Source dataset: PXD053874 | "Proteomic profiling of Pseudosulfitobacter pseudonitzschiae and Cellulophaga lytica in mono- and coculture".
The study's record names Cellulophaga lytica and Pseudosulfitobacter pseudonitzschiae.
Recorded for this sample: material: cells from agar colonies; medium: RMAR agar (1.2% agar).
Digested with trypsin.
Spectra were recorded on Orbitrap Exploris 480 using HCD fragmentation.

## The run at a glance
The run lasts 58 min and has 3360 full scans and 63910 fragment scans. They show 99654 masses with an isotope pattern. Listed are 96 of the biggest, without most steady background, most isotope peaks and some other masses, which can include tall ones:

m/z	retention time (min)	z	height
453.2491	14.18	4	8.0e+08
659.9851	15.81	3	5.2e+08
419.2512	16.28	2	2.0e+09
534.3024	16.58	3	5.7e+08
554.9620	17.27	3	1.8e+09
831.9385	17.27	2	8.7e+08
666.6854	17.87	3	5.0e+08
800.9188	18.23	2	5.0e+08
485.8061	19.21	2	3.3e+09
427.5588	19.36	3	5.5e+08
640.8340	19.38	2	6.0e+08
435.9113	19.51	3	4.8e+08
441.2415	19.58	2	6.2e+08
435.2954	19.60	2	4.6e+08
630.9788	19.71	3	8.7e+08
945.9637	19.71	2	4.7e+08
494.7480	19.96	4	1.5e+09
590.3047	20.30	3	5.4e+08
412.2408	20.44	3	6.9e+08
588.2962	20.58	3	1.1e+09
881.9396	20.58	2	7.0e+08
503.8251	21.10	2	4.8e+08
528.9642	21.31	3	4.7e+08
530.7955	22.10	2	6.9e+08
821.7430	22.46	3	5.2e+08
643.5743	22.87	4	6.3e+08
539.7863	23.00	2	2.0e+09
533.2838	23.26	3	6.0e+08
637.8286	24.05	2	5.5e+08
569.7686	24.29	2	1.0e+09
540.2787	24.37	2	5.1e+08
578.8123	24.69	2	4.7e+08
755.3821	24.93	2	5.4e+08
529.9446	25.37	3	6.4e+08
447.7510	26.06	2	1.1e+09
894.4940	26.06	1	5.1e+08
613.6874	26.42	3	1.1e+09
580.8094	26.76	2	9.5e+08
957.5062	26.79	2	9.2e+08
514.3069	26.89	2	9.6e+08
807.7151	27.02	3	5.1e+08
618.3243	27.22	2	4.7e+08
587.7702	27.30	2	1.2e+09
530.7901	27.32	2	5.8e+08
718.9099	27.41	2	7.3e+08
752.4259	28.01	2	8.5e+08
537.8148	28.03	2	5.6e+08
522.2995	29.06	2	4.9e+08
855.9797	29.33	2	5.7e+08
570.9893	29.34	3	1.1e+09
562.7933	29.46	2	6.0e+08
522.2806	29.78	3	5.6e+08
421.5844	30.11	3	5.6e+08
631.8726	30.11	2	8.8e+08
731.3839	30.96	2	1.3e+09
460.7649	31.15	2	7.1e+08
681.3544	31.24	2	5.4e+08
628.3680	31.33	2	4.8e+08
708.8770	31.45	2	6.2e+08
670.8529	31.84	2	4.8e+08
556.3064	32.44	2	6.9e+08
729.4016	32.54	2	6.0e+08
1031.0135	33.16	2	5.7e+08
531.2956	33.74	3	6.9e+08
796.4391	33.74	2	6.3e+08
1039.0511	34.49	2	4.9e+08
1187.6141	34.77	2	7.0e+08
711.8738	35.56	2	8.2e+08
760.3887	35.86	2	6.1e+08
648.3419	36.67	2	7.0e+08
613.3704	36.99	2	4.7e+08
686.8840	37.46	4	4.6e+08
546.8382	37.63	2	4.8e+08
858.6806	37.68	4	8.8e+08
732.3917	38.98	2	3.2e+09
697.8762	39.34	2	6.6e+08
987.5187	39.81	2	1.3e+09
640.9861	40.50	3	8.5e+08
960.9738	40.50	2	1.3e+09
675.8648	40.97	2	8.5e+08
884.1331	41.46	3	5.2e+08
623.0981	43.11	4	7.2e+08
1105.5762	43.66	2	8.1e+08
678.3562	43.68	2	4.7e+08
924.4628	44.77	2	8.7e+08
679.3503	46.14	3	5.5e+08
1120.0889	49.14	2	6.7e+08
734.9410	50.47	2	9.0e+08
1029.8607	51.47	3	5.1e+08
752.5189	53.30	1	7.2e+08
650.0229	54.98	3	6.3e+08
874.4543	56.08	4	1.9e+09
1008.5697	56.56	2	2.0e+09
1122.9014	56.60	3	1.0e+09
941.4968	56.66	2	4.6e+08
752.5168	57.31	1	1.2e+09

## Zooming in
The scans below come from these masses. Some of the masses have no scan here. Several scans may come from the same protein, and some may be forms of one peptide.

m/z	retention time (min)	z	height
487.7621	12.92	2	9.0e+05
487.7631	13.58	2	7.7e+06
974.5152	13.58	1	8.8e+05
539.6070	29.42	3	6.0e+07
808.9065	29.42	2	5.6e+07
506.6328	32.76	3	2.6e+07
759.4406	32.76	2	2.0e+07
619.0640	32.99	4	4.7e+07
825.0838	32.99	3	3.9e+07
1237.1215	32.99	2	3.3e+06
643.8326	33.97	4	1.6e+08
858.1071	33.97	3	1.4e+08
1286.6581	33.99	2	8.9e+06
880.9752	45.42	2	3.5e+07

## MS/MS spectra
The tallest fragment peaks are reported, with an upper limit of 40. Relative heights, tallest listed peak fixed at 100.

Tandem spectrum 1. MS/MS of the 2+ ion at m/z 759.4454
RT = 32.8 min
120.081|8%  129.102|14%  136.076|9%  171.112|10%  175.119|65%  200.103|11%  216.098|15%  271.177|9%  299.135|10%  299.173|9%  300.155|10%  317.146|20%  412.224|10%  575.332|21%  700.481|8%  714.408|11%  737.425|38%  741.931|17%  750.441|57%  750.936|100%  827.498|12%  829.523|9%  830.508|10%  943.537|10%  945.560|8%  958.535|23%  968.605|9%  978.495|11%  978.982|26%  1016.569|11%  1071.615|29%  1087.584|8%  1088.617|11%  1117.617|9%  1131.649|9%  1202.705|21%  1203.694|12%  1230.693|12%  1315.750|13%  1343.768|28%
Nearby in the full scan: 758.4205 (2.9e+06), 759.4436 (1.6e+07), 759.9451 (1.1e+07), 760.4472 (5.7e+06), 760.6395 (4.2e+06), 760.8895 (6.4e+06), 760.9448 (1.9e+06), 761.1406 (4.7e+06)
What each peak is:
m/z 175.119: y(1)
m/z 700.481: y(6)
m/z 829.523: y(7)
m/z 200.103: b(2)
m/z 299.173: b(3)
m/z 1117.617: b(10)
m/z 1230.693: b(11)
m/z 1343.768: b(12)
m/z 968.605: y(8)-17
m/z 1131.649: y(9)-17
m/z 1202.705: y(10)-17
m/z 271.177: a(3)
m/z 750.441: precursor-18^2
m/z 750.936: precursor-17^2
m/z 171.112: int. AV
m/z 136.076: imm. Y
First choice: QAVAYREVSLLLR (firm)
Protein: ATP synthase subunit alpha (atpA, F0RHV5)

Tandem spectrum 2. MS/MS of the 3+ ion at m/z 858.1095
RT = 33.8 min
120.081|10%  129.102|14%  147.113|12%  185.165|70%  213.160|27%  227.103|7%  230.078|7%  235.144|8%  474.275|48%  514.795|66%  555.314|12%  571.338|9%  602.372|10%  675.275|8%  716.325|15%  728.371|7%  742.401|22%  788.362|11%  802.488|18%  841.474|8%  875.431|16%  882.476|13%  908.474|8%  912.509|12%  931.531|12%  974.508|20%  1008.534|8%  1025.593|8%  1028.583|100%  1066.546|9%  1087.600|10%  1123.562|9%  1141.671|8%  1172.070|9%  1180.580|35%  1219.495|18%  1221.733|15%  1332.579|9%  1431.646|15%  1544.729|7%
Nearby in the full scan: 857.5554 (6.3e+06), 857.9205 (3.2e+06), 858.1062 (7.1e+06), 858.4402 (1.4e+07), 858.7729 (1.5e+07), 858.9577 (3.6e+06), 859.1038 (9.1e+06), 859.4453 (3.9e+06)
What each peak is:
m/z 147.113: y(1)
m/z 474.275: y(4)
m/z 602.372: y(5)
m/z 802.488: y(7)
m/z 931.531: y(8)
m/z 1028.583: y(9)
m/z 514.795: y(9)^2
m/z 1141.671: y(10)
m/z 571.338: y(10)^2
m/z 908.474: y(16)^2
m/z 1008.534: y(18)^2
m/z 1123.562: y(20)^2
m/z 1180.580: y(21)^2
m/z 213.160: b(2)
m/z 1431.646: b(13)
m/z 716.325: b(13)^2
m/z 1544.729: b(14)
m/z 129.102: y(1)-18
m/z 1172.070: y(21)-17^2
m/z 185.165: a(2)
m/z 227.103: int. PE
m/z 230.078: int. ND
m/z 555.314: int. PESLK
First choice: VINDDSIAKDMNDLPESLKPMVK (firm)
Protein: ATP synthase subunit alpha (atpA, F0RHV5)

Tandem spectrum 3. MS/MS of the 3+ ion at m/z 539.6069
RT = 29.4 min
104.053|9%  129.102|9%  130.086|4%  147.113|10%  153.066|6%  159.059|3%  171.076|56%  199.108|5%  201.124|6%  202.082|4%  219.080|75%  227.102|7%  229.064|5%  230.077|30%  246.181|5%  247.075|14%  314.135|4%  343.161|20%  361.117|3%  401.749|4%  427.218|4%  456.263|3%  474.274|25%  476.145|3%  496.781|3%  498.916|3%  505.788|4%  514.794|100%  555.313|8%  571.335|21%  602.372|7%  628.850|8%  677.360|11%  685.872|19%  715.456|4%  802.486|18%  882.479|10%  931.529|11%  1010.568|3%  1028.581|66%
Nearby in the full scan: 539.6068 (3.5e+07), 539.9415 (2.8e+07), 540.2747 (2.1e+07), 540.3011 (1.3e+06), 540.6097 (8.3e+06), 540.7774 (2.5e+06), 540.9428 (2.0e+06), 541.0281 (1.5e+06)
Against scan 2, the neutral mass is about 955.51 Da lighter. The peaks in common include that scan's y(1), y(4), y(5), y(7), y(8), y(9), y(9)^2 and y(10)^2. Moved by the same mass: that scan's b(13) to 476.145 (b(4) here).
What each peak is:
m/z 147.113: y(1)
m/z 246.181: y(2)
m/z 474.274: y(4)
m/z 602.372: y(5)
m/z 715.456: y(6)
m/z 802.486: y(7)
m/z 401.749: y(7)^2
m/z 931.529: y(8)
m/z 1028.581: y(9)
m/z 514.794: y(9)^2
m/z 571.335: y(10)^2
m/z 628.850: y(11)^2
m/z 685.872: y(12)^2
m/z 247.075: b(2)
m/z 361.117: b(3)
m/z 476.145: b(4)
m/z 129.102: y(1)-18
m/z 130.086: y(1)-17
m/z 456.263: y(4)-18
m/z 1010.568: y(9)-18
m/z 505.788: y(9)-18^2
m/z 677.360: y(12)-17^2
m/z 229.064: b(2)-18
m/z 219.080: a(2)
m/z 199.108: int. PE-28
m/z 201.124: int. SL
m/z 202.082: int. ND-28
m/z 227.102: int. PE
m/z 230.077: int. ND
m/z 314.135: int. PES
m/z 343.161: int. NDL
m/z 427.218: int. LPES
m/z 555.313: int. PESLK
m/z 104.053: imm. M
First choice: DMNDLPESLKPMVK (firm)
Protein: ATP synthase subunit alpha (atpA, F0RHV5)

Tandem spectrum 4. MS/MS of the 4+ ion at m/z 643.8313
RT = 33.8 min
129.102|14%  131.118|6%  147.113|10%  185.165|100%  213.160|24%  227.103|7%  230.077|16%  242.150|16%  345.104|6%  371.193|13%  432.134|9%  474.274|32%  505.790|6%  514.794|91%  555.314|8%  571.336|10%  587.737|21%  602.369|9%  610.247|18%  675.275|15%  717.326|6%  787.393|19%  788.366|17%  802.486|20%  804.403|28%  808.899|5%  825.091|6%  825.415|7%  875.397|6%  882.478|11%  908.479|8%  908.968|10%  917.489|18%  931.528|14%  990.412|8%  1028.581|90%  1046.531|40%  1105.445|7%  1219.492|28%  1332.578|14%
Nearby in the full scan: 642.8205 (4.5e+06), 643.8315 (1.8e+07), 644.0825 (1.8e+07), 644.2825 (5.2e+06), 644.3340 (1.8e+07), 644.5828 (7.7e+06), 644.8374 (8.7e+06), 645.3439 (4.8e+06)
Same neutral mass as scan 2, in a different charge state and at about the same time. Recurring here: scan 2's y(4), y(5), y(7), y(8), y(9), y(9)^2, y(10)^2 and y(16)^2.
What each peak is:
m/z 147.113: y(1)
m/z 474.274: y(4)
m/z 602.369: y(5)
m/z 802.486: y(7)
m/z 931.528: y(8)
m/z 1028.581: y(9)
m/z 514.794: y(9)^2
m/z 571.336: y(10)^2
m/z 808.899: y(14)^2
m/z 908.479: y(16)^2
m/z 787.393: y(21)^3
m/z 213.160: b(2)
m/z 129.102: y(1)-18
m/z 505.790: y(9)-18^2
m/z 185.165: a(2)
m/z 227.103: int. PE
m/z 230.077: int. ND
m/z 345.104: int. NDD
m/z 432.134: int. NDDS
m/z 555.314: int. PESLK
First choice: VINDDSIAKDMNDLPESLKPMVK (firm)
Protein: ATP synthase subunit alpha (atpA, F0RHV5)

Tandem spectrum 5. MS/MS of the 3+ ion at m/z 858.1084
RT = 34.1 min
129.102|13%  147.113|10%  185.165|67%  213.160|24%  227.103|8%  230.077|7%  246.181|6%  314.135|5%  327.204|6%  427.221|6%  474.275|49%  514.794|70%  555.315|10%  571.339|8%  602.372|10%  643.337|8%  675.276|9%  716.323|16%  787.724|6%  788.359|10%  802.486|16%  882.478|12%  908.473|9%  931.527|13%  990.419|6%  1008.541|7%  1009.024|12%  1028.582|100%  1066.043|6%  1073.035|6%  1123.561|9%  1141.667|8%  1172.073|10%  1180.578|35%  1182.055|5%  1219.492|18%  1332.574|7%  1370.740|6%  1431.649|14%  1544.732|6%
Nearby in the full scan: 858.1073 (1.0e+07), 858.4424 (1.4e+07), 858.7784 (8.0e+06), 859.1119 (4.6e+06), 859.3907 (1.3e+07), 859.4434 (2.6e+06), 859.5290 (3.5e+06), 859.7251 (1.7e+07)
The same precursor as scan 2 and at about the same time. The peaks in common include scan 2's y(9), y(9)^2, y(10), y(10)^2, y(16)^2, y(18)^2, y(20)^2 and y(21)^2.
What each peak is:
m/z 147.113: y(1)
m/z 246.181: y(2)
m/z 474.275: y(4)
m/z 602.372: y(5)
m/z 802.486: y(7)
m/z 931.527: y(8)
m/z 1028.582: y(9)
m/z 514.794: y(9)^2
m/z 1141.667: y(10)
m/z 571.339: y(10)^2
m/z 1370.740: y(12)
m/z 908.473: y(16)^2
m/z 1008.541: y(18)^2
m/z 1066.043: y(19)^2
m/z 1123.561: y(20)^2
m/z 1180.578: y(21)^2
m/z 213.160: b(2)
m/z 327.204: b(3)
m/z 1431.649: b(13)
m/z 716.323: b(13)^2
m/z 1544.732: b(14)
m/z 129.102: y(1)-18
m/z 1172.073: y(21)-17^2
m/z 185.165: a(2)
m/z 227.103: int. PE
m/z 230.077: int. ND
m/z 314.135: int. PES
m/z 427.221: int. LPES
m/z 555.315: int. PESLK
First choice: VINDDSIAKDMNDLPESLKPMVK (firm)
Protein: ATP synthase subunit alpha (atpA, F0RHV5)

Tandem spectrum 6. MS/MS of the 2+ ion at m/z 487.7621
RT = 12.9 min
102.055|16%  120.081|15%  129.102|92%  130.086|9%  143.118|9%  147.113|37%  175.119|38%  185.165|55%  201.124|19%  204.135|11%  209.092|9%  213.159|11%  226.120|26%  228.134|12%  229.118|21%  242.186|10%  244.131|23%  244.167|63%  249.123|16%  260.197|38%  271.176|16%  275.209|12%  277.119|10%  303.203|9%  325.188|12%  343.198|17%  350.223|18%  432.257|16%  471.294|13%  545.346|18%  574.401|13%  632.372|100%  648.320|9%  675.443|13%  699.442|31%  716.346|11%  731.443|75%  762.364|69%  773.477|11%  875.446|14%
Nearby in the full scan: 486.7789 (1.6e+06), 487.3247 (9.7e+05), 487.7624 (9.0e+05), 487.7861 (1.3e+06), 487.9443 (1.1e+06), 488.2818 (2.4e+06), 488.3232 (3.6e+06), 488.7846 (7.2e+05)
What each peak is:
m/z 147.113: y(1)
m/z 648.320: y(6)
m/z 762.364: y(7)
m/z 875.446: y(8)
m/z 213.159: b(2)
m/z 129.102: y(1)-18
m/z 130.086: y(1)-17
m/z 201.124: y(2)-17
m/z 185.165: a(2)
First choice: VINDDSIAK (firm)
Protein: ATP synthase subunit alpha (atpA, F0RHV5)

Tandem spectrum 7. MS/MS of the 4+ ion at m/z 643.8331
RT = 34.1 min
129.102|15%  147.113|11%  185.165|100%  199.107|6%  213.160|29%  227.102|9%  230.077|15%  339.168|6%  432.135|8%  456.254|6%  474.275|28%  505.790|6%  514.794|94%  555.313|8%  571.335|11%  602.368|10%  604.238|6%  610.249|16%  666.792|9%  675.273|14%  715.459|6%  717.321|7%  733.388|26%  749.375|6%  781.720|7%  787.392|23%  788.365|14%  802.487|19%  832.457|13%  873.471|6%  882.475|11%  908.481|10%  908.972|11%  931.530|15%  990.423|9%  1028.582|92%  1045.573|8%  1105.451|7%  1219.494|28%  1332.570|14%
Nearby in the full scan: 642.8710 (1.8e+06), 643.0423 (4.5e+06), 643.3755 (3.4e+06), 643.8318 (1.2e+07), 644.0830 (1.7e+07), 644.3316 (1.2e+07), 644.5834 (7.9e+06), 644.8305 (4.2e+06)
Same neutral mass as scan 5, at another charge and at about the same time. Shared peaks include scan 5's y(1), y(4), y(5), y(7), y(8), y(9), y(9)^2 and y(10)^2.
What each peak is:
m/z 147.113: y(1)
m/z 474.275: y(4)
m/z 602.368: y(5)
m/z 715.459: y(6)
m/z 802.487: y(7)
m/z 931.530: y(8)
m/z 1028.582: y(9)
m/z 514.794: y(9)^2
m/z 571.335: y(10)^2
m/z 749.375: y(20)^3
m/z 787.392: y(21)^3
m/z 213.160: b(2)
m/z 129.102: y(1)-18
m/z 505.790: y(9)-18^2
m/z 185.165: a(2)
m/z 199.107: int. PE-28
m/z 227.102: int. PE
m/z 230.077: int. ND
m/z 432.135: int. NDDS
m/z 555.313: int. PESLK
First choice: VINDDSIAKDMNDLPESLKPMVK (firm)
Protein: ATP synthase subunit alpha (atpA, F0RHV5)

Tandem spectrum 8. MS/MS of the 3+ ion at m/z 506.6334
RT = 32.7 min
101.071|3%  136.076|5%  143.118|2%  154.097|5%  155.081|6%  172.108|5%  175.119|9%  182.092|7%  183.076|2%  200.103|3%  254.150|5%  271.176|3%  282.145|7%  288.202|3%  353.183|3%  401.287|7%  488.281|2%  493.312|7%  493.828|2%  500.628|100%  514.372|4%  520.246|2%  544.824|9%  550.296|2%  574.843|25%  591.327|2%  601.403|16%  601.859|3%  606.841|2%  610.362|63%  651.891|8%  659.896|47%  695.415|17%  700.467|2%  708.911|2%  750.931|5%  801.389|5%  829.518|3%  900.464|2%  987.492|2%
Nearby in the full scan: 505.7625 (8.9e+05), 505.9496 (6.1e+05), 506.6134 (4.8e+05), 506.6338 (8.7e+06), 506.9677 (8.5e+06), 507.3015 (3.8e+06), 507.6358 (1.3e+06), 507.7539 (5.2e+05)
Same neutral mass as scan 1, in a different charge state and at about the same time. The peaks in common include that scan's b(2), y(1), y(6) and y(7).
What each peak is:
m/z 175.119: y(1)
m/z 288.202: y(2)
m/z 401.287: y(3)
m/z 514.372: y(4)
m/z 601.403: y(5)
m/z 700.467: y(6)
m/z 829.518: y(7)
m/z 493.312: y(8)^2
m/z 574.843: y(9)^2
m/z 610.362: y(10)^2
m/z 659.896: y(11)^2
m/z 695.415: y(12)^2
m/z 200.103: b(2)
m/z 182.092: b(2)-18
m/z 183.076: b(2)-17
m/z 282.145: b(3)-17
m/z 353.183: b(4)-17
m/z 801.389: b(7)-17
m/z 900.464: b(8)-17
m/z 987.492: b(9)-17
m/z 550.296: b(10)-18^2
m/z 606.841: b(11)-18^2
m/z 101.071: a(1)
m/z 172.108: a(2)
m/z 271.176: a(3)
m/z 500.628: precursor-18^3
m/z 136.076: imm. Y
First choice: QAVAYREVSLLLR (firm)
Protein: ATP synthase subunit alpha (atpA, F0RHV5)

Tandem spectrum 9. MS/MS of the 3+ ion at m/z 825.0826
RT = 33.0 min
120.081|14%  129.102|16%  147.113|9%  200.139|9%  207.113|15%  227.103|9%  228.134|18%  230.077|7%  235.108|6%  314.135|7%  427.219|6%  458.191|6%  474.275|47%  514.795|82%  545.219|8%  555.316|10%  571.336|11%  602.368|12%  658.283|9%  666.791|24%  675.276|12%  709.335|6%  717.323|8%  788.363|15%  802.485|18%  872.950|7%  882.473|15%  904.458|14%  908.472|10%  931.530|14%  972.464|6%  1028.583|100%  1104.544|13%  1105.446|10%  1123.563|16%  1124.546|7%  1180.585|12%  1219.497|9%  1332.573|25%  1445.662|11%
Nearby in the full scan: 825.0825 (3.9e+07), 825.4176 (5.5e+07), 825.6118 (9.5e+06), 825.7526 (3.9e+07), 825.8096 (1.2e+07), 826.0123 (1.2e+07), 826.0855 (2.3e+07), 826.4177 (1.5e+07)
Against scan 4, the neutral mass is about 99.07 Da lighter. Shared peaks include that scan's y(4), y(5), y(7), y(8), y(9), y(9)^2, y(10)^2 and y(16)^2.
What each peak is:
m/z 147.113: y(1)
m/z 474.275: y(4)
m/z 602.368: y(5)
m/z 802.485: y(7)
m/z 931.530: y(8)
m/z 1028.583: y(9)
m/z 514.795: y(9)^2
m/z 571.336: y(10)^2
m/z 872.950: y(15)^2
m/z 908.472: y(16)^2
m/z 1123.563: y(20)^2
m/z 1180.585: y(21)^2
m/z 228.134: b(2)
m/z 458.191: b(4)
m/z 545.219: b(5)
m/z 972.464: b(9)
m/z 1332.573: b(12)
m/z 666.791: b(12)^2
m/z 1445.662: b(13)
m/z 129.102: y(1)-18
m/z 658.283: b(12)-17^2
m/z 200.139: a(2)
m/z 227.103: int. PE
m/z 230.077: int. ND
m/z 314.135: int. PES
m/z 427.219: int. LPES
m/z 555.316: int. PESLK
First choice: INDDSIAKDMNDLPESLKPMVK (firm)
Protein: ATP synthase subunit alpha (atpA, F0RHV5)

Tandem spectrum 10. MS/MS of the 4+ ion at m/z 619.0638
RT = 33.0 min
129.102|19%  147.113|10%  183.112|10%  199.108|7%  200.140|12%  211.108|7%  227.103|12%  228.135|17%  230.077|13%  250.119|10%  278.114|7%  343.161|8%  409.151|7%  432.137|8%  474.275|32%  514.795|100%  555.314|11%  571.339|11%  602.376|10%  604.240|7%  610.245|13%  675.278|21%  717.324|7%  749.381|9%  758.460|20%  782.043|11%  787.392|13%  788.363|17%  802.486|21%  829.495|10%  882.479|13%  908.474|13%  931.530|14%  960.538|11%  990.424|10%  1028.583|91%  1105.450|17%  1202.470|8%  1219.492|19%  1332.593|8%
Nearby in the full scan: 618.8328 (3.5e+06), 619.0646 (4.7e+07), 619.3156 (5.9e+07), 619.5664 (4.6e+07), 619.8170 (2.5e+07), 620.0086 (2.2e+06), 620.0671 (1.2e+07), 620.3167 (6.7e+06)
The same neutral mass as scan 9, in a different charge state and at about the same time. The peaks in common include that scan's y(4), y(5), y(7), y(8), y(9), y(9)^2, y(10)^2 and y(16)^2.
What each peak is:
m/z 147.113: y(1)
m/z 474.275: y(4)
m/z 602.376: y(5)
m/z 802.486: y(7)
m/z 931.530: y(8)
m/z 1028.583: y(9)
m/z 514.795: y(9)^2
m/z 571.339: y(10)^2
m/z 908.474: y(16)^2
m/z 749.381: y(20)^3
m/z 787.392: y(21)^3
m/z 228.135: b(2)
m/z 343.161: b(3)
m/z 1332.593: b(12)
m/z 129.102: y(1)-18
m/z 211.108: b(2)-17
m/z 200.140: a(2)
m/z 199.108: int. PE-28
m/z 227.103: int. PE
m/z 230.077: int. ND
m/z 432.137: int. NDDS
m/z 555.314: int. PESLK
First choice: INDDSIAKDMNDLPESLKPMVK (firm)
Protein: ATP synthase subunit alpha (atpA, F0RHV5)

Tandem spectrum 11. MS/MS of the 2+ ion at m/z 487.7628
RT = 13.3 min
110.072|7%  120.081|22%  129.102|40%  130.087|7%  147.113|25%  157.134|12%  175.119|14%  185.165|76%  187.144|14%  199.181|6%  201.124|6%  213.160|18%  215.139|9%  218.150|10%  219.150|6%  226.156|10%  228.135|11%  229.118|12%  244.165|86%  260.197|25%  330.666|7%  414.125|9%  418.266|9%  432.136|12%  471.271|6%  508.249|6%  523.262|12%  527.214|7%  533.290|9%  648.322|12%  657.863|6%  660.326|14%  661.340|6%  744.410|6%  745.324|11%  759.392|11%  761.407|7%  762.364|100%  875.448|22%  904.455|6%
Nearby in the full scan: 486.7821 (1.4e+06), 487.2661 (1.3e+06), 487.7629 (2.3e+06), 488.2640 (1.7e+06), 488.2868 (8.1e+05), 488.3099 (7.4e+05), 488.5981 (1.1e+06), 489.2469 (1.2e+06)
Same precursor as scan 6 and at about the same time. Shared peaks include that scan's b(2), y(1), y(6), y(7) and y(8).
What each peak is:
m/z 147.113: y(1)
m/z 218.150: y(2)
m/z 418.266: y(4)
m/z 533.290: y(5)
m/z 648.322: y(6)
m/z 762.364: y(7)
m/z 875.448: y(8)
m/z 213.160: b(2)
m/z 129.102: y(1)-18
m/z 130.087: y(1)-17
m/z 201.124: y(2)-17
m/z 185.165: a(2)
m/z 228.135: int. IN
m/z 432.136: int. NDDS
First choice: VINDDSIAK (firm)
Protein: ATP synthase subunit alpha (atpA, F0RHV5)

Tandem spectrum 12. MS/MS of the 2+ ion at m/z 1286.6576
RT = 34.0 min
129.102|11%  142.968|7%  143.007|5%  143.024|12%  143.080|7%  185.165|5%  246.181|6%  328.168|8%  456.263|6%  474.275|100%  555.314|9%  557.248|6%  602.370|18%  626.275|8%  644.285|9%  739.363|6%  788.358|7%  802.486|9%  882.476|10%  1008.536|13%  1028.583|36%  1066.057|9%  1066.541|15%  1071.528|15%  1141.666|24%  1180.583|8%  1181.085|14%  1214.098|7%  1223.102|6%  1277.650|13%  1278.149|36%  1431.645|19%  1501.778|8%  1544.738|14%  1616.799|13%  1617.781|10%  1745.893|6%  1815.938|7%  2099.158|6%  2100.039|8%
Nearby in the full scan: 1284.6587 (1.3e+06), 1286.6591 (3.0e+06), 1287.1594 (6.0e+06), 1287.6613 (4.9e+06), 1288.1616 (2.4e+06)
Same neutral mass as scan 7, in a different charge state and at about the same time. Recurring here: scan 7's y(4), y(5), y(7) and y(9).
What each peak is:
m/z 246.181: y(2)
m/z 474.275: y(4)
m/z 602.370: y(5)
m/z 802.486: y(7)
m/z 1028.583: y(9)
m/z 1141.666: y(10)
m/z 1501.778: y(13)
m/z 1616.799: y(14)
m/z 1815.938: y(16)
m/z 1008.536: y(18)^2
m/z 1180.583: y(21)^2
m/z 644.285: b(6)
m/z 1071.528: b(10)
m/z 1431.645: b(13)
m/z 1544.738: b(14)
m/z 129.102: y(1)-18
m/z 456.263: y(4)-18
m/z 626.275: b(6)-18
m/z 739.363: b(7)-18
m/z 185.165: a(2)
m/z 1277.650: precursor-18^2
m/z 1278.149: precursor-17^2
m/z 328.168: int. PMV
m/z 555.314: int. PESLK
m/z 1181.085: y(21)^2 isotope
First choice: VINDDSIAKDMNDLPESLKPMVK (firm)
Protein: ATP synthase subunit alpha (atpA, F0RHV5)

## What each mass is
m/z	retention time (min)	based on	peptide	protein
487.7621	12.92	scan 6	VINDDSIAK	atpA
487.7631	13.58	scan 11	VINDDSIAK	atpA
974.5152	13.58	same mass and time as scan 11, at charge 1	VINDDSIAK	atpA
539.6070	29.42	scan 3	DMNDLPESLKPMVK	atpA
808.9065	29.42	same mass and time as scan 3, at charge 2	DMNDLPESLKPMVK	atpA
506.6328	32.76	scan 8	QAVAYREVSLLLR	atpA
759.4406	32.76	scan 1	QAVAYREVSLLLR	atpA
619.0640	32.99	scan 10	INDDSIAKDMNDLPESLKPMVK	atpA
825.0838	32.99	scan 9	INDDSIAKDMNDLPESLKPMVK	atpA
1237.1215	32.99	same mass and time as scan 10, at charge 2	INDDSIAKDMNDLPESLKPMVK	atpA
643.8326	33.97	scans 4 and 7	VINDDSIAKDMNDLPESLKPMVK	atpA
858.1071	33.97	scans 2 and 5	VINDDSIAKDMNDLPESLKPMVK	atpA
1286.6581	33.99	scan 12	VINDDSIAKDMNDLPESLKPMVK	atpA
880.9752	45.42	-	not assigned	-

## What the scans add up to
- Scans 1, 2, 3, 4, 5, 6, 7, 8, 9, 10, 11 and 12: 5 peptides of ATP synthase subunit alpha (atpA, F0RHV5). These scans cover residues 273-285 and 311-333 of its 526 residues.